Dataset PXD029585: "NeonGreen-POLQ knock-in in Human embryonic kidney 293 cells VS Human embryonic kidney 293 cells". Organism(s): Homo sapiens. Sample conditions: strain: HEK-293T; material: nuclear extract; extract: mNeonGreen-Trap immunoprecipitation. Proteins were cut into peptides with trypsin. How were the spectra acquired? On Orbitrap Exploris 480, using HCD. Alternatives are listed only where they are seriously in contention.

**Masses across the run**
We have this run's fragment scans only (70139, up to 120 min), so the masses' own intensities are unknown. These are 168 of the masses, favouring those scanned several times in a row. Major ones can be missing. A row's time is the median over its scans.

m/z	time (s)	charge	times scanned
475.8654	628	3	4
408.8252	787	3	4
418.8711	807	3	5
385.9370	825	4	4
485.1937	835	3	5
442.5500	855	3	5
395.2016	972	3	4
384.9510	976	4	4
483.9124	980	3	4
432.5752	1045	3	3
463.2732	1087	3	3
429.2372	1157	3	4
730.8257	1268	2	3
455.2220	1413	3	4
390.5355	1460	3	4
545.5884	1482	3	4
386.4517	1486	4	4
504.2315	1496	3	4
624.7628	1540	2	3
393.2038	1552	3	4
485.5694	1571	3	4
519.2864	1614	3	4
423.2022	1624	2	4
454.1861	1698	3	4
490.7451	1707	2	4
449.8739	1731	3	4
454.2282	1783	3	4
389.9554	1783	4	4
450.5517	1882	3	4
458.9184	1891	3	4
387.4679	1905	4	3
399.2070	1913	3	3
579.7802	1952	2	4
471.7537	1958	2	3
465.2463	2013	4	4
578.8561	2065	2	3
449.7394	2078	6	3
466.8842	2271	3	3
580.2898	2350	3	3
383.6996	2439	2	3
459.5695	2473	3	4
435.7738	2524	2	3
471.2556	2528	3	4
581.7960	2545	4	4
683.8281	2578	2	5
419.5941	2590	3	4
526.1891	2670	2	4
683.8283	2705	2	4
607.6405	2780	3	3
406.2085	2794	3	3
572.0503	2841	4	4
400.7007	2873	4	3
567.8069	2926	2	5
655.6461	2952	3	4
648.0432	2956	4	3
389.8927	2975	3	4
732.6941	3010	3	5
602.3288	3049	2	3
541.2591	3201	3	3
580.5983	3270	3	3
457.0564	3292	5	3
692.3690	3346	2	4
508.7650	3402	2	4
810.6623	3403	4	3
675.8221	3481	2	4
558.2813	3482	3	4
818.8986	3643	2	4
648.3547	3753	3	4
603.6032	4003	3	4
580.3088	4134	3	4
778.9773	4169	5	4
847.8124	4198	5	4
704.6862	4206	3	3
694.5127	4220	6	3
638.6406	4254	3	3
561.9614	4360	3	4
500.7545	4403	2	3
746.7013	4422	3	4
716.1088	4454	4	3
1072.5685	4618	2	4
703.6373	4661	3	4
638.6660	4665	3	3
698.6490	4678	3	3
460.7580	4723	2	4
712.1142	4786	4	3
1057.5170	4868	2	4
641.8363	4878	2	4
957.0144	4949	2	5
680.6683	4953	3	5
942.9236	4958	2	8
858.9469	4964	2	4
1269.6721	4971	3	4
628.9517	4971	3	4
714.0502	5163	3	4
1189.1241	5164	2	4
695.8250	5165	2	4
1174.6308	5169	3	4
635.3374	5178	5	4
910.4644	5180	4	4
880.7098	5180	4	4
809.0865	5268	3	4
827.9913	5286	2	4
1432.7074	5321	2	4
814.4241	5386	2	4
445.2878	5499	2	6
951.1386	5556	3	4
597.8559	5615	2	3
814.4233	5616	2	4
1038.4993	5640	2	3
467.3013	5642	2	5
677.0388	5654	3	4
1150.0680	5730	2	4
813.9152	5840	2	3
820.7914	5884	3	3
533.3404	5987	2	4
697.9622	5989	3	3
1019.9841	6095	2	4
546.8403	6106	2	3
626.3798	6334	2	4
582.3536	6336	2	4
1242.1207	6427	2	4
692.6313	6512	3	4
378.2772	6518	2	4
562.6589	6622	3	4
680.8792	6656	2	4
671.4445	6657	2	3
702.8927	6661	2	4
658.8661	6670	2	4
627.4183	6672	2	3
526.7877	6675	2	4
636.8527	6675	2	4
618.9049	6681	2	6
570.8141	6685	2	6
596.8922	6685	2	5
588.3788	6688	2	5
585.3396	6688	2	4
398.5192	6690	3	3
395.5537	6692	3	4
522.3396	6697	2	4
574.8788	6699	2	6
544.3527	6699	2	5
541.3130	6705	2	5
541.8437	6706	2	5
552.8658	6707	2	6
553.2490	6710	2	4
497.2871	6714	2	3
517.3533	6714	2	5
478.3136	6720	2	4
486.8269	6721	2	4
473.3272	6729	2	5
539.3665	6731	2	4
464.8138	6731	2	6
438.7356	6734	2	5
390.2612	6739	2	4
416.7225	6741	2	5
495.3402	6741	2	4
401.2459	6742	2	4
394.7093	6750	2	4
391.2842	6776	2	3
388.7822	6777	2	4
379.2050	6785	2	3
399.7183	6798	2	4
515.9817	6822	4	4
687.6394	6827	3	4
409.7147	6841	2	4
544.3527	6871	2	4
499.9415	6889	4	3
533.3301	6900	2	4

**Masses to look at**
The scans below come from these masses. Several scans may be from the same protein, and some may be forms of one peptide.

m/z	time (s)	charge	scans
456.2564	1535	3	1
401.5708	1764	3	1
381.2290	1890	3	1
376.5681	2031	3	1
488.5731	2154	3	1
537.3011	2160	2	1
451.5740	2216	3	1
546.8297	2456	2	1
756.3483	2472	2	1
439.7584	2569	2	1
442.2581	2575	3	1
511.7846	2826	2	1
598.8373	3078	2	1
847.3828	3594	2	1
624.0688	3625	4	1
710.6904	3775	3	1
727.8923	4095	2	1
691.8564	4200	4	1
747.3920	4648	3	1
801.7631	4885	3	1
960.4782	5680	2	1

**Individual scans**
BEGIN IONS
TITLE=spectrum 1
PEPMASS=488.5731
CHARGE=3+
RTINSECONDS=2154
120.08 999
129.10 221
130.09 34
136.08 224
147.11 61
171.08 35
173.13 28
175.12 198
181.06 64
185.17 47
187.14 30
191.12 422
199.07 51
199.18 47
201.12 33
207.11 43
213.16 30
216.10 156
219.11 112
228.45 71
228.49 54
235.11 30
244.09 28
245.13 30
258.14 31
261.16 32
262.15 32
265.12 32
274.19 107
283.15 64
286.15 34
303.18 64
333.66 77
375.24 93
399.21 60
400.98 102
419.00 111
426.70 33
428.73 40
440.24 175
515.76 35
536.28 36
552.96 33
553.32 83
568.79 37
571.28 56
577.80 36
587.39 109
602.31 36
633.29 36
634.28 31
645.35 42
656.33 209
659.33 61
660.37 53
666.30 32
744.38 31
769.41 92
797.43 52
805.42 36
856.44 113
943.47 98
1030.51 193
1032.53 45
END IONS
Sequence: AFSQSSSLCIHQR
Posterior probability: 99%
Next best: none
From: Zinc finger protein 664 (ZNF664, Q8N3J9)
Fragment ions: 120.08 (F immonium) | 173.13 (int(SL-28)) | 175.12 (y1) | 191.12 (a2) | 201.12 (int(SL)) | 207.11 (int(FS-28)) | 216.10 (int(SQ)) | 219.11 (b2) | 235.11 (int(FS)) | 286.15 (y2-17) | 303.18 (y2) | 428.73 (y7^2) | 440.24 (y3) | 515.76 (y9^2) | 553.32 (y4) | 571.28 (y10-17^2) | 656.33 (y5) | 769.41 (y6) | 856.44 (y7) | 943.47 (y8) | 1030.51 (y9)

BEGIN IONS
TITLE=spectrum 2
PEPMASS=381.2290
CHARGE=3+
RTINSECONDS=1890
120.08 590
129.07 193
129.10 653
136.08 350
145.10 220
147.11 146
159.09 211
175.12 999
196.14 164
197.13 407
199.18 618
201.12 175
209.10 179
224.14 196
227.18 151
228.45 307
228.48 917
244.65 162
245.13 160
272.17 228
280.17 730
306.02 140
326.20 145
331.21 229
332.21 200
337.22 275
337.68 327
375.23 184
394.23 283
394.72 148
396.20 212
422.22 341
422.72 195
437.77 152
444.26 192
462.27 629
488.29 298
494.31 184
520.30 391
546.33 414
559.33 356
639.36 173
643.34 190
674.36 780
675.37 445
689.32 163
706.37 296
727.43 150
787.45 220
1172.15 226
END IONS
Sequence: QLIIDAGQKR
Posterior probability: 99%
Next best: none
From: N-acetyltransferase ESCO1 (ESCO1, Q5FWF5)
Fragment ions: 175.12 (y1) | 224.14 (b2-18) | 244.65 (y4^2) | 280.17 (y5^2) | 337.22 (b3-18) | 337.68 (y6^2) | 375.23 (parent-18^3) | 394.23 (y7^2) | 488.29 (y4) | 559.33 (y5) | 674.36 (y6) | 787.45 (y7)

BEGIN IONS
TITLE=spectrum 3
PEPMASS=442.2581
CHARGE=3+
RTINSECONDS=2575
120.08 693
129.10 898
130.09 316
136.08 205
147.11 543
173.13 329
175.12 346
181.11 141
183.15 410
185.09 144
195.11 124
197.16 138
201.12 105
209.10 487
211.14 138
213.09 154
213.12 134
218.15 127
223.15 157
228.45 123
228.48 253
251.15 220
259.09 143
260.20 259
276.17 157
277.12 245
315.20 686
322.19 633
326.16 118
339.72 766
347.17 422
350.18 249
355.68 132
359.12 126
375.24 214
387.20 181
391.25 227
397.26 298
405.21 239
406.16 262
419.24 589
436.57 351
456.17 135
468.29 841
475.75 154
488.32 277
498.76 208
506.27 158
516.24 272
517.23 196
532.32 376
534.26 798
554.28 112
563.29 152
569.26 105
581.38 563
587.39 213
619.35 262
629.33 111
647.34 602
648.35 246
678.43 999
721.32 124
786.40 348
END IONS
Sequence: KFEEIPIAHIK
Posterior probability: 99%
Next best: none
From: Small ribosomal subunit protein uS11m (MRPS11, P82912)
Fragment ions: 120.08 (F immonium) | 129.10 (y1-18) | 130.09 (y1-17) | 147.11 (y1) | 260.20 (y2) | 276.17 (b2) | 322.19 (int(IAH)) | 339.72 (y6^2) | 387.20 (b3-18) | 397.26 (y3) | 405.21 (b3) | 406.16 (int(FEE)) | 419.24 (int(PIAH)) | 468.29 (y4) | 516.24 (b4-18) | 517.23 (b4-17) | 532.32 (int(PIAHI)) | 534.26 (b4) | 581.38 (y5) | 619.35 (a5) | 629.33 (b5-18) | 647.34 (b5) | 678.43 (y6)

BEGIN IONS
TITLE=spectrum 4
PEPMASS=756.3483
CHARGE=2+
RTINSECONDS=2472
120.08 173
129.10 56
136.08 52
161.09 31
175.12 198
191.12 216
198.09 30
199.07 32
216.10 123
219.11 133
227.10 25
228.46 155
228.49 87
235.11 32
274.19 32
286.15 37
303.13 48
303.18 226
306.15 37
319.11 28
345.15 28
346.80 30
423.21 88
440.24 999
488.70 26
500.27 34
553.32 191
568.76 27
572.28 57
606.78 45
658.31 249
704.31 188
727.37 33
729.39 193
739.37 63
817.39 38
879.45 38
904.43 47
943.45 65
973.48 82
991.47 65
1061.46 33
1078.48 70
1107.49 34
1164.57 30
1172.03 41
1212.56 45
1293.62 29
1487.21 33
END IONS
Relative to scan 1, this peptide measures about 47.98 Da heavier. The peaks in common include that scan's b2, y1, y2, y3 and y4. Shifted by that mass: scan 1's y5 to 704.31, y6 to 817.39, y7 to 904.43, y8 to 991.47, y9 to 1078.48.
Sequence: AFSQSSSLC[Trioxidation]IHQR
Posterior probability: 90%
Next best: none
From: Zinc finger protein 664 (ZNF664, Q8N3J9)
Fragment ions: 120.08 (F immonium) | 175.12 (y1) | 191.12 (a2) | 198.09 (int(SQ-18)) | 216.10 (int(SQ)) | 219.11 (b2) | 286.15 (y2-17) | 303.18 (y2) | 306.15 (b3) | 423.21 (y3-17) | 440.24 (y3) | 553.32 (y4) | 704.31 (y5) | 817.39 (y6) | 904.43 (y7) | 991.47 (y8) | 1061.46 (y9-17) | 1078.48 (y9)

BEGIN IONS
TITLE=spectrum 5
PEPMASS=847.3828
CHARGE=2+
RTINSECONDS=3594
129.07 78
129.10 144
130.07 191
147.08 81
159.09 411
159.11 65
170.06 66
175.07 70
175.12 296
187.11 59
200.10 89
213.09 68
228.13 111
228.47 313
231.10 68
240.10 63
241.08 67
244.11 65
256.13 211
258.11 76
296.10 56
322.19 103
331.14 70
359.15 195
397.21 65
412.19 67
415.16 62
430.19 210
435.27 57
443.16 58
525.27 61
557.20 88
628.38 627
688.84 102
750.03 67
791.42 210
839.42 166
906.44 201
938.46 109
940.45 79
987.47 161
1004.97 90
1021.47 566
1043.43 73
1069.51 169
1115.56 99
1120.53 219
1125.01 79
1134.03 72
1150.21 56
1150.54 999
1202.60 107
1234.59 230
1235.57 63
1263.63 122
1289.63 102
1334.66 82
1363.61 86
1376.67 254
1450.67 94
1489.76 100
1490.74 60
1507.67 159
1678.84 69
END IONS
Sequence: WGSENVDDNNQLFR
Posterior probability: 99%
Next best: none
From: DEP domain-containing protein 1A (DEPDC1, Q5TB30)
Fragment ions: 159.09 (W immonium) | 175.12 (y1) | 244.11 (b2) | 322.19 (y2) | 331.14 (b3) | 430.19 (int(SENV)) | 435.27 (y3) | 557.20 (b5-17) | 791.42 (y6) | 906.44 (y7) | 1021.47 (y8) | 1120.53 (y9) | 1234.59 (y10) | 1363.61 (y11) | 1450.67 (y12) | 1507.67 (y13)
Apparently also in the isolation window: SSVQEECVSTISSSKDEDPLAATR, 3+, precursor 847.07. Ions: 175.07 (b2) | 628.38 (y6) | 1115.56 (y10) | 1202.60 (y11) | 1289.63 (y12) | 1376.67 (y13) | 1489.76 (y14)

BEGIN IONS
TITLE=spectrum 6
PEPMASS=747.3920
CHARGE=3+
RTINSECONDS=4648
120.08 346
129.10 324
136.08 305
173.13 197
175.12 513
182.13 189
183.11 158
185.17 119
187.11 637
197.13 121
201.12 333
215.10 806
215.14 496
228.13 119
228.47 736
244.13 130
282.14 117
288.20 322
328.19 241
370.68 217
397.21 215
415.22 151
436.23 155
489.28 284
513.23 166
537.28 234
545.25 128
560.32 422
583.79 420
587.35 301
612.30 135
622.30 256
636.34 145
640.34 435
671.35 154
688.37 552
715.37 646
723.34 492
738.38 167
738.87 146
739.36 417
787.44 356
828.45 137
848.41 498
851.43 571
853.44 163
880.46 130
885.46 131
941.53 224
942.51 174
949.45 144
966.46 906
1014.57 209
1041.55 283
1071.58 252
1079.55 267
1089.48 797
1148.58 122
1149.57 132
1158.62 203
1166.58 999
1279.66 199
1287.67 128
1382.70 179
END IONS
Sequence: ELGGLGMLSM[Oxidation]GHVLIPQSDLR at M+1
Posterior probability: 90%
Next best: none
From: Pre-mRNA-processing-splicing factor 8 (PRPF8, Q6P2Q9)
Fragment ions: 175.12 (y1) | 215.14 (a2) | 282.14 (b3-18) | 288.20 (y2) | 715.37 (y6) | 828.45 (y7) | 885.46 (y16^2) | 941.53 (y8)

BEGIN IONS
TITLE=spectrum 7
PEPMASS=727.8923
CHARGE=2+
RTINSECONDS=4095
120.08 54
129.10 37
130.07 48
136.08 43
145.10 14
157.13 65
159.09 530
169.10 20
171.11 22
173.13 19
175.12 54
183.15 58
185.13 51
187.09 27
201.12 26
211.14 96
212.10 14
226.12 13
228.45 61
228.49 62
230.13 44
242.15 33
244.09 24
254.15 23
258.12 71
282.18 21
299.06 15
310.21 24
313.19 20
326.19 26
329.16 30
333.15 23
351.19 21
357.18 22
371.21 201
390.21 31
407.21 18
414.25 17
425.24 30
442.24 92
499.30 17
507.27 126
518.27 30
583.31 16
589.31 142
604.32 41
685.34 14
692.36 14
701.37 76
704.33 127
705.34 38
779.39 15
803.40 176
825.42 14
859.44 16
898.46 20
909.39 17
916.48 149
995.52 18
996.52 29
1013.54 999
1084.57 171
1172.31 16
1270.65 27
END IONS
Sequence: LAWAPLVDAQGSAR
Posterior probability: 99%
Next best: none
From: Major facilitator superfamily domain-containing protein 3 (MFSD3, Q96ES6)
Fragment ions: 157.13 (a2) | 159.09 (W immonium) | 169.10 (int(AP)) | 175.12 (y1) | 183.15 (int(PL-28)) | 185.13 (b2) | 211.14 (int(PL)) | 230.13 (int(AW-28)) | 258.12 (int(AW)) | 282.18 (int(APL)) | 310.21 (int(PLV)) | 329.16 (int(AWA)) | 371.21 (b3) | 390.21 (y4) | 425.24 (int(PLVD)) | 442.24 (b4) | 507.27 (y10^2) | 518.27 (y5) | 589.31 (y6) | 704.33 (y7) | 803.40 (y8) | 916.48 (y9) | 995.52 (y10-18) | 996.52 (y10-17) | 1013.54 (y10) | 1084.57 (y11) | 1270.65 (y12)

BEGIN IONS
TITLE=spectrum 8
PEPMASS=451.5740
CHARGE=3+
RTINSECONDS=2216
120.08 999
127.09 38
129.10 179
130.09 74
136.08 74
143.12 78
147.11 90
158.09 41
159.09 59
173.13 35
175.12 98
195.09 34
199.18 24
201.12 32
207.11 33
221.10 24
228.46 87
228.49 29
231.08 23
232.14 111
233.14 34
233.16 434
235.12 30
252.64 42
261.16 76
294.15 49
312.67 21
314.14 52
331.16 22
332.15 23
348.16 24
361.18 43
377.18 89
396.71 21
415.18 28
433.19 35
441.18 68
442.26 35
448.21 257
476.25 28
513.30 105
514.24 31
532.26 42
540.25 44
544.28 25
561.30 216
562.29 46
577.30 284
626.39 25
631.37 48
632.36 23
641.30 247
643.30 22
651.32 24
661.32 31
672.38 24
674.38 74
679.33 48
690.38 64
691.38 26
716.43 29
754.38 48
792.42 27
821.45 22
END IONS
Sequence: GHHTVFLLSEGR
Posterior probability: 99%
Next best: none
From: 2-hydroxyacylsphingosine 1-beta-galactosyltransferase (UGT8, Q16880)
Fragment ions: 120.08 (F immonium) | 158.09 (y1-17) | 173.13 (int(TV-28)) | 175.12 (y1) | 195.09 (b2) | 201.12 (int(TV)) | 232.14 (y2) | 233.16 (int(FL-28)) | 261.16 (int(FL)) | 314.14 (b3-18) | 331.16 (b6-18^2) | 332.15 (b3) | 361.18 (y3) | 396.71 (b7^2) | 448.21 (y4) | 532.26 (b5) | 561.30 (y5) | 661.32 (b6-18) | 674.38 (y6) | 679.33 (b6) | 792.42 (b7) | 821.45 (y7)

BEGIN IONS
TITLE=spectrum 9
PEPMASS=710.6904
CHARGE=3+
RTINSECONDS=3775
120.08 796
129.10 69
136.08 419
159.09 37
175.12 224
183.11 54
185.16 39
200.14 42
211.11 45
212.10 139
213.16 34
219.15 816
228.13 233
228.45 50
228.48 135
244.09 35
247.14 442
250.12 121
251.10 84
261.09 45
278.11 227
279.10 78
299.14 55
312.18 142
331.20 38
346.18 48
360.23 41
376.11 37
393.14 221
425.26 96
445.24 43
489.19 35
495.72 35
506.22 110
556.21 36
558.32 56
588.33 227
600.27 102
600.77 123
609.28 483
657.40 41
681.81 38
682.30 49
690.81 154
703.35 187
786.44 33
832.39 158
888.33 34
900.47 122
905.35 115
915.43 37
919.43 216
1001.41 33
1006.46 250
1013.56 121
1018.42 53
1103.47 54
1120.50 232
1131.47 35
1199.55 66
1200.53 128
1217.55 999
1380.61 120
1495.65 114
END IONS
Sequence: SDSKEDENLVINEVINSPK
Posterior probability: 90%
Next best: none
From: N-acetyltransferase ESCO1 (ESCO1, Q5FWF5)
Fragment ions: 129.10 (y1-18) | 331.20 (y3) | 445.24 (y4) | 558.32 (y5) | 657.40 (y6) | 786.44 (y7) | 888.33 (b8-17) | 900.47 (y8) | 905.35 (b8) | 1001.41 (b9-17) | 1013.56 (y9) | 1018.42 (b9)

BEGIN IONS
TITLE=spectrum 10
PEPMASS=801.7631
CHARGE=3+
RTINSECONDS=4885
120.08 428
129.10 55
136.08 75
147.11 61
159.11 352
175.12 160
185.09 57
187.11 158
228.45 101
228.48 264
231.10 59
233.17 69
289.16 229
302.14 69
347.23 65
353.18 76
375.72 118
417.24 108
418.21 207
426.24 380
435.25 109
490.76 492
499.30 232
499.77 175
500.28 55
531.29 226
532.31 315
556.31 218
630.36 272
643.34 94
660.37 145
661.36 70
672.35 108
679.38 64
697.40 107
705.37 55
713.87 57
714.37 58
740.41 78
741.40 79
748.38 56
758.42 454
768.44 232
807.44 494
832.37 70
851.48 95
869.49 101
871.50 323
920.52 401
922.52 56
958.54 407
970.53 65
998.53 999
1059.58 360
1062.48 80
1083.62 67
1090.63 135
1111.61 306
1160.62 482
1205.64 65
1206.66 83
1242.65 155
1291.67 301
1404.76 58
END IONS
Sequence: unknown
Several fragments fit a peptide of similar m/z: SVDETTQAM[Oxidation]AFDGIIFQGQSLK, 3+, precursor 801.39. Ions: 147.11 (y1) | 187.11 (b2) | 302.14 (b3) | 347.23 (y3) | 532.31 (y5) | 807.44 (y7) | 832.37 (b8) | 920.52 (y8) | 1090.63 (y10)

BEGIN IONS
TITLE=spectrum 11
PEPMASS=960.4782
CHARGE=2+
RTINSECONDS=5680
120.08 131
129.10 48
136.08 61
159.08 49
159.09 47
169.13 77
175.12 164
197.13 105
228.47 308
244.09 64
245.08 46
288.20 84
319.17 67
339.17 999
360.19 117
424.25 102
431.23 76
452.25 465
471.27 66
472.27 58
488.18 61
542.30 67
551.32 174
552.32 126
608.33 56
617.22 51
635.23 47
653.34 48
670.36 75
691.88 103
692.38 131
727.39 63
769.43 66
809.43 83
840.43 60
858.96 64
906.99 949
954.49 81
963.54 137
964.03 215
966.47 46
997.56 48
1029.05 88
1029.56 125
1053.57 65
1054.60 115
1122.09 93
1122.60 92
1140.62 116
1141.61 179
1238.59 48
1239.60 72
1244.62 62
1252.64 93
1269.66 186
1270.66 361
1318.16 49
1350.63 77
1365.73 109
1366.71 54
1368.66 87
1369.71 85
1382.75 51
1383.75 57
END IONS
Sequence: unknown

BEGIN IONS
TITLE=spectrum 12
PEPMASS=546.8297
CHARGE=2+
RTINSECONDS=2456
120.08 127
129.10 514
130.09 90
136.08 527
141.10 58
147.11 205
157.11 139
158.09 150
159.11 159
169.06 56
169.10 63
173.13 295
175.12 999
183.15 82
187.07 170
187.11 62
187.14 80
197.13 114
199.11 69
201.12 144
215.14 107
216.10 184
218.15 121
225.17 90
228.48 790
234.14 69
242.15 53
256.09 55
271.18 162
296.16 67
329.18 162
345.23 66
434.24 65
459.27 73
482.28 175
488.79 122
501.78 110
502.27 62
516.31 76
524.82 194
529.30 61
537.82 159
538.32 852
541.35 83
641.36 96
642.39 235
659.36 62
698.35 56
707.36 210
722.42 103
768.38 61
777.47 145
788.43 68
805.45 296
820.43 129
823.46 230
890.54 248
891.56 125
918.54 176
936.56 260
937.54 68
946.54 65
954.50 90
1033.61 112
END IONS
Sequence: RLTGITYLR
Posterior probability: 99%
Next best: none
From: Peroxisome biogenesis factor 10 (PEX10, O60683)
Fragment ions: 136.08 (Y immonium) | 157.11 (y1-18) | 158.09 (y1-17) | 175.12 (y1) | 187.14 (int(LT-28)) | 197.13 (int(LT-18)) | 215.14 (int(LT)) | 271.18 (b5^2) | 434.24 (y3-17) | 537.82 (parent-18^2) | 538.32 (parent-17^2) | 541.35 (b5) | 642.39 (b6) | 722.42 (y6) | 777.47 (a7) | 788.43 (b7-17) | 805.45 (b7) | 823.46 (y7) | 918.54 (b8) | 936.56 (y8)

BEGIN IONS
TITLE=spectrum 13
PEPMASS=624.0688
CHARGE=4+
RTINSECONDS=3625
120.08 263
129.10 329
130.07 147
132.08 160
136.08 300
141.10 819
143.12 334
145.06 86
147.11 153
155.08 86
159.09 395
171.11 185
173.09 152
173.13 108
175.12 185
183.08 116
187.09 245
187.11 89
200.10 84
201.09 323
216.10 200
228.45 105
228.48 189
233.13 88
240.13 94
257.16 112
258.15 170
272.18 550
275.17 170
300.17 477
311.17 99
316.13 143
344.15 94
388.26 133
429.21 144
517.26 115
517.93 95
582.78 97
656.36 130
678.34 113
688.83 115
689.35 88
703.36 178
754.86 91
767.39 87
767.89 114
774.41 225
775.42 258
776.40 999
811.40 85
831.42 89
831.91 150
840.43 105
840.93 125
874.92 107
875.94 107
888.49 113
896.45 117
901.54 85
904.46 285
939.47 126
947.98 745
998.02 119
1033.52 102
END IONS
Sequence: LWEAVSGAQPVGREEVEHMIQK
Posterior probability: 99%
Next best: none
From: Zinc finger protein 346 (ZNF346, Q9UL40)
Fragment ions: 129.10 (y1-18) | 143.12 (int(AV-28)) | 145.06 (int(SG)) | 147.11 (y1) | 159.09 (W immonium) | 171.11 (int(AV)) | 173.09 (int(EA-28)) | 183.08 (int(EA-18)) | 187.11 (int(VS)) | 200.10 (int(AQ)) | 201.09 (int(EA)) | 216.10 (int(SGA)) | 257.16 (y2-18) | 258.15 (y2-17) | 272.18 (a2) | 275.17 (y2) | 300.17 (b2) | 344.15 (int(SGAQ)) | 388.26 (y3) | 429.21 (b3) | 517.93 (y13^3) | 656.36 (y5) | 678.34 (y11^2) | 767.39 (y6-18) | 767.89 (y13-17^2) | 776.40 (y13^2) | 831.42 (y14-18^2) | 831.91 (y14-17^2) | 840.43 (y14^2) | 840.93 (y14^2 M+1) | 875.94 (y15^2) | 904.46 (y16^2) | 939.47 (y17-17^2) | 947.98 (y17^2)

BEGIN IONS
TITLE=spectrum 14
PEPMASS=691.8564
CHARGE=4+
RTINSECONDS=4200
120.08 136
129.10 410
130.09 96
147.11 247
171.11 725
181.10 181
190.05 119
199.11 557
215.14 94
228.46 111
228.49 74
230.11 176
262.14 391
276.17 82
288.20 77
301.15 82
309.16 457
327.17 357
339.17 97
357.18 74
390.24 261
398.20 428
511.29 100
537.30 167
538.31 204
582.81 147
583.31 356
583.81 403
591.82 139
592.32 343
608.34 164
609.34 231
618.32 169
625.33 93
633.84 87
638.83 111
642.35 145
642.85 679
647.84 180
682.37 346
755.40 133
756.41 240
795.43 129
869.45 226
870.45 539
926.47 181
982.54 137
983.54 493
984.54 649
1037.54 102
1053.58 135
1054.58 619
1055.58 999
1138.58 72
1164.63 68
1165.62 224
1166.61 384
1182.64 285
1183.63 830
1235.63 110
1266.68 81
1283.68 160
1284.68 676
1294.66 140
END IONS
Sequence: not identified

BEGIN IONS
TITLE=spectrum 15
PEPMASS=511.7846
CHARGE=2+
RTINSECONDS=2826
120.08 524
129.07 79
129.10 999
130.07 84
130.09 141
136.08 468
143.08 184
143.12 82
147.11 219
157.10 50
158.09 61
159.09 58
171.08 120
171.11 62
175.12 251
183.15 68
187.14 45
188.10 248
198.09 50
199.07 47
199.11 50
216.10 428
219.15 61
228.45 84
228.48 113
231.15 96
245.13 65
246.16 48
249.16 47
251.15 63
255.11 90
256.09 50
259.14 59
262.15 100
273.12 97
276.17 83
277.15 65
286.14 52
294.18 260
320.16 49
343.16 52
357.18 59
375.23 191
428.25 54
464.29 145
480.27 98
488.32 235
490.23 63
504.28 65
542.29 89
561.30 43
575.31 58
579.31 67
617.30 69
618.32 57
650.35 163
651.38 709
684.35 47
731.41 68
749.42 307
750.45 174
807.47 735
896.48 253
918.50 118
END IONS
Sequence: NTGVYLISR
Posterior probability: 99%
Next best: none
From: 2-hydroxyacylsphingosine 1-beta-galactosyltransferase (UGT8, Q16880)
Fragment ions: 129.10 (int(GV-28)) | 136.08 (Y immonium) | 157.10 (int(GV)) | 158.09 (y1-17) | 175.12 (y1) | 188.10 (a2) | 198.09 (b2-18) | 199.07 (b2-17) | 216.10 (b2) | 245.13 (a3) | 249.16 (int(YL-28)) | 255.11 (b3-18) | 256.09 (b3-17) | 262.15 (y2) | 273.12 (b3) | 277.15 (int(YL)) | 320.16 (int(GVY)) | 375.23 (y3) | 488.32 (y4) | 651.38 (y5) | 750.45 (y6) | 807.47 (y7)

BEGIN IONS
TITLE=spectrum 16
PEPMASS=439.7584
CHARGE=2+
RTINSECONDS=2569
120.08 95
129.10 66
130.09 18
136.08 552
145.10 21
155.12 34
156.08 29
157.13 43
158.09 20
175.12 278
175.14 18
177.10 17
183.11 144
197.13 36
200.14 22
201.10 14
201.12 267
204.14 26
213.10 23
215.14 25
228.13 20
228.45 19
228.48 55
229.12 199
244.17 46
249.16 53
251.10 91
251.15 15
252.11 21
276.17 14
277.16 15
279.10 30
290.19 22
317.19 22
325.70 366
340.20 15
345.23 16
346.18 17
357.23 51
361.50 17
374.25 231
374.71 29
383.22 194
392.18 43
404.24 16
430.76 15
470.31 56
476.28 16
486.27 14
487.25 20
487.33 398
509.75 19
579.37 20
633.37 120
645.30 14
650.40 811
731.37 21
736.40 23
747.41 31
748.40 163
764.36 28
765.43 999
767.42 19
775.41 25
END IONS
Sequence: LDYAKLR
Posterior probability: 45%
Next best: IDYAKLR 45%
These differ only by I and L, which have the same mass.
From: Alpha-actinin-3 (ACTN3, Q08043) (or a close relative)
Fragment ions, assuming the first: 136.08 (Y immonium) | 158.09 (y1-17) | 175.12 (y1) | 200.14 (int(AK)) | 201.12 (a2) | 229.12 (b2) | 244.17 (y4^2) | 251.10 (int(DY-28)) | 279.10 (int(DY)) | 317.19 (y5-17^2) | 325.70 (y5^2) | 374.71 (y6-17^2) | 383.22 (y6^2) | 392.18 (b3) | 470.31 (y4-17) | 476.28 (int(YAKL)) | 487.33 (y4) | 633.37 (y5-17) | 650.40 (y5) | 747.41 (y6-18) | 748.40 (y6-17) | 765.43 (y6)

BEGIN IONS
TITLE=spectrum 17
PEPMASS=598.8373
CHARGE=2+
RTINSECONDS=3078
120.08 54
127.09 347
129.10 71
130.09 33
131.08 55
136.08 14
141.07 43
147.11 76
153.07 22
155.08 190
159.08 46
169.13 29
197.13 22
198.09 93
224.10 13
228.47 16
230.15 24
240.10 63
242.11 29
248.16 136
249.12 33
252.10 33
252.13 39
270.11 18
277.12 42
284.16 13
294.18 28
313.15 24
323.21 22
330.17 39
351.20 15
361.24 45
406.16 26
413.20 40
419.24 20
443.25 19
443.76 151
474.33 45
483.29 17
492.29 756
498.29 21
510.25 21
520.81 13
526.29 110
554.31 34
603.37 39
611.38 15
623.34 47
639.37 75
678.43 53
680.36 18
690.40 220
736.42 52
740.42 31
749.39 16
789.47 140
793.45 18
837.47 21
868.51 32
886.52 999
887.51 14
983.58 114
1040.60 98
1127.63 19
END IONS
Compared with scan 3, the neutral mass is about 128.09 Da lighter. The peaks in common include scan 3's y1 and y6. Moved by the same mass: that scan's b3 to 277.12 (b2 here), b4 to 406.16 (b3 here).
Sequence: FEEIPIAHIK
Posterior probability: 90%
Next best: none
From: Small ribosomal subunit protein uS11m (MRPS11, P82912)
Fragment ions: 120.08 (F immonium) | 129.10 (y1-18) | 130.09 (y1-17) | 147.11 (y1) | 249.12 (a2) | 277.12 (b2) | 406.16 (b3) | 678.43 (y6)

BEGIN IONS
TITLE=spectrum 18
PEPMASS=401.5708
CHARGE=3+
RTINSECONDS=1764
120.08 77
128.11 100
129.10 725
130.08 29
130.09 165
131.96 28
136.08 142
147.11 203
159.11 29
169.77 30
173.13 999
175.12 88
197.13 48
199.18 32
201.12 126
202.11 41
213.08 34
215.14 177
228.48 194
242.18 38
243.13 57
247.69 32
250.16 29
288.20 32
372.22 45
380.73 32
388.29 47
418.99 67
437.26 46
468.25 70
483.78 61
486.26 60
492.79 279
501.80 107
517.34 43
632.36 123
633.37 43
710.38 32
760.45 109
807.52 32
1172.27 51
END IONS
Sequence: SIEIKDELKK
Posterior probability: 99%
Next best: none
From: UPF0461 protein C5orf24 (C5orf24, Q7Z6I8)
Fragment ions: 129.10 (y1-18) | 130.09 (y1-17) | 147.11 (y1) | 173.13 (a2) | 201.12 (b2) | 215.14 (int(IE-28)) | 242.18 (int(IK)) | 243.13 (int(IE)) | 250.16 (y4-18^2) | 372.22 (y6-17^2) | 380.73 (y6^2) | 388.29 (y3) | 486.26 (int(EIKD)) | 492.79 (y8-18^2) | 501.80 (y8^2) | 517.34 (y4) | 632.36 (y5) | 760.45 (y6)

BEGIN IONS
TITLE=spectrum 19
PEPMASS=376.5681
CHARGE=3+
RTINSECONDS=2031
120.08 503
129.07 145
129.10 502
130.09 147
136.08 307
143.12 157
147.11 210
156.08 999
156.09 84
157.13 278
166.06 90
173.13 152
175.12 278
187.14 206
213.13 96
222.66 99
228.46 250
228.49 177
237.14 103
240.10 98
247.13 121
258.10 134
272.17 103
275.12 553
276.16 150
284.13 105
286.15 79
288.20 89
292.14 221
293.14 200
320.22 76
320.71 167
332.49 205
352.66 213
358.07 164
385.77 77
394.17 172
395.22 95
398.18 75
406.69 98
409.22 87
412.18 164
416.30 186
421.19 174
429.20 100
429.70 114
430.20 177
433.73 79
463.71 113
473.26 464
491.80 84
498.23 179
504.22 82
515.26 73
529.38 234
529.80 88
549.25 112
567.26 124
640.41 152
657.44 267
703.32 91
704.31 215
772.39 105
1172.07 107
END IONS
Sequence: QQTIQLLRK
Posterior probability: 90%
Next best: none
From: DEP domain-containing protein 1A (DEPDC1, Q5TB30)
Fragment ions: 129.10 (y1-18) | 130.09 (y1-17) | 147.11 (y1) | 240.10 (b2-17) | 320.71 (y5-17^2) | 385.77 (y6^2) | 416.30 (y3) | 491.80 (y8-17^2) | 529.38 (y4) | 640.41 (y5-17) | 657.44 (y5)

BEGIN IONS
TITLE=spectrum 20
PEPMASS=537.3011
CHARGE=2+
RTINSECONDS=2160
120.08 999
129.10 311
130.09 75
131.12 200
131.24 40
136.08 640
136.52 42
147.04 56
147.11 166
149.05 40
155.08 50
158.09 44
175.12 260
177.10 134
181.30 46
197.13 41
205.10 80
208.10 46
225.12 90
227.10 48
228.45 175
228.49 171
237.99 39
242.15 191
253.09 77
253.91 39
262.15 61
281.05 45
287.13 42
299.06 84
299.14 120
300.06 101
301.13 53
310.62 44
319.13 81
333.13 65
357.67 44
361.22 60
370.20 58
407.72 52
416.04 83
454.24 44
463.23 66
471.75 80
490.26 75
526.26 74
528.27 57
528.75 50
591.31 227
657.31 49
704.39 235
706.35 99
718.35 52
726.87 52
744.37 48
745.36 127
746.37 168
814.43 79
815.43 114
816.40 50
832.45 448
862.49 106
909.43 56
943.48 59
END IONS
Sequence: LQQLTEVSR
Posterior probability: 99%
Next best: none
From: N-acetyltransferase ESCO1 (ESCO1, Q5FWF5)
Fragment ions: 158.09 (y1-17) | 175.12 (y1) | 225.12 (b2-17) | 242.15 (b2) | 262.15 (y2) | 361.22 (y3) | 407.72 (y7-18^2) | 471.75 (y8-18^2) | 490.26 (y4) | 591.31 (y5) | 704.39 (y6) | 814.43 (y7-18) | 815.43 (y7-17) | 832.45 (y7) | 943.48 (y8-17)

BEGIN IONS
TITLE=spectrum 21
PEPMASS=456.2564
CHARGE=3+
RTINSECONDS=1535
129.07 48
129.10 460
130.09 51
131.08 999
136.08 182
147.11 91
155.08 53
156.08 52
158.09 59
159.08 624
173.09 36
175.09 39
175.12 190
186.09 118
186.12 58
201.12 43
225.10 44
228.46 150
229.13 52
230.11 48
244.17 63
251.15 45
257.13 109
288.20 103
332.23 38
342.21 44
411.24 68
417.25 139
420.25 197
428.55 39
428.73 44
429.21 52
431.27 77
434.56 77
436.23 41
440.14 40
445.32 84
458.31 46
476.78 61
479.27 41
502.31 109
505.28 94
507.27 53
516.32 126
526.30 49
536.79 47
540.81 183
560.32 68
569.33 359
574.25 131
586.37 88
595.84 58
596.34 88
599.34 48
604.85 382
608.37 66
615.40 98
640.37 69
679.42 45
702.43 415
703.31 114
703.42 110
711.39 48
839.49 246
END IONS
Sequence: SAAGGALHSLAGARK
Posterior probability: 99%
Next best: none
From: Peroxisome biogenesis factor 10 (PEX10, O60683)
Fragment ions: 129.07 (int(AG)) | 129.10 (y1-18) | 130.09 (y1-17) | 131.08 (a2) | 147.11 (y1) | 159.08 (b2) | 186.09 (int(AGG)) | 201.12 (int(SL)) | 225.10 (int(HS)) | 230.11 (b3) | 251.15 (int(LH)) | 257.13 (int(AAGG)) | 411.24 (y8-18^2) | 420.25 (y8^2) | 431.27 (y4) | 476.78 (y9^2) | 502.31 (y5) | 560.32 (y12-18^2) | 569.33 (y12^2) | 595.84 (y13-18^2) | 596.34 (y13-17^2) | 604.85 (y13^2) | 615.40 (y6) | 640.37 (y14^2) | 702.43 (y7) | 839.49 (y8)
Apparently also in the isolation window: MKETAEAYLGKK, 3+, precursor 456.91. Ions: 332.23 (y3) | 445.32 (y4) | 608.37 (y5) | 679.42 (y6)

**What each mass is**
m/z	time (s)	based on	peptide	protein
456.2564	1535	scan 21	SAAGGALHSLAGARK	PEX10
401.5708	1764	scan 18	SIEIKDELKK	C5orf24
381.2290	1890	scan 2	QLIIDAGQKR	ESCO1
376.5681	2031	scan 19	QQTIQLLRK	DEPDC1
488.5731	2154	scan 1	AFSQSSSLCIHQR	ZNF664
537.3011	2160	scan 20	LQQLTEVSR	ESCO1
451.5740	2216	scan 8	GHHTVFLLSEGR	UGT8
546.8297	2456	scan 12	RLTGITYLR	PEX10
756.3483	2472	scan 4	AFSQSSSLC[Trioxidation]IHQR	ZNF664
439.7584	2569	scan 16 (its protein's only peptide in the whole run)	LDYAKLR (I or L uncertain)	ACTN3 (or a close relative) (rests on one peptide)
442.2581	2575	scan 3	KFEEIPIAHIK	MRPS11
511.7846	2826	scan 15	NTGVYLISR	UGT8
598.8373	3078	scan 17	FEEIPIAHIK	MRPS11
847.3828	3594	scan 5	WGSENVDDNNQLFR	DEPDC1
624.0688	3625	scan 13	LWEAVSGAQPVGREEVEHMIQK	ZNF346
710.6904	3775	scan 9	SDSKEDENLVINEVINSPK	ESCO1
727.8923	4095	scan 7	LAWAPLVDAQGSAR	MFSD3
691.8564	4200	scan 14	unlabelled	-
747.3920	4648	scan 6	ELGGLGMLSM[Oxidation]GHVLIPQSDLR at M+1	PRPF8
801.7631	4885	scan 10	unlabelled	-
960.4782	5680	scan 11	unlabelled	-

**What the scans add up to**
- Scans 2, 9 and 20: 3 peptides of N-acetyltransferase ESCO1 (ESCO1, Q5FWF5). These scans cover residues 125-133, 184-202 and 604-613 of its 840 residues.
- Scans 3 and 17: 2 peptides of Small ribosomal subunit protein uS11m (MRPS11, P82912). These scans cover residues 79-89 of its 194 residues.
- Scans 5 and 19: 2 peptides of DEP domain-containing protein 1A (DEPDC1, Q5TB30). These scans cover residues 70-78 and 92-105 of its 811 residues.
- Scans 8 and 15: 2 peptides of 2-hydroxyacylsphingosine 1-beta-galactosyltransferase (UGT8, Q16880). These scans cover residues 49-60 and 196-204 of its 541 residues.
- Scans 12 and 21: 2 peptides of Peroxisome biogenesis factor 10 (PEX10, O60683). These scans cover residues 27-41 and 194-202 of its 326 residues.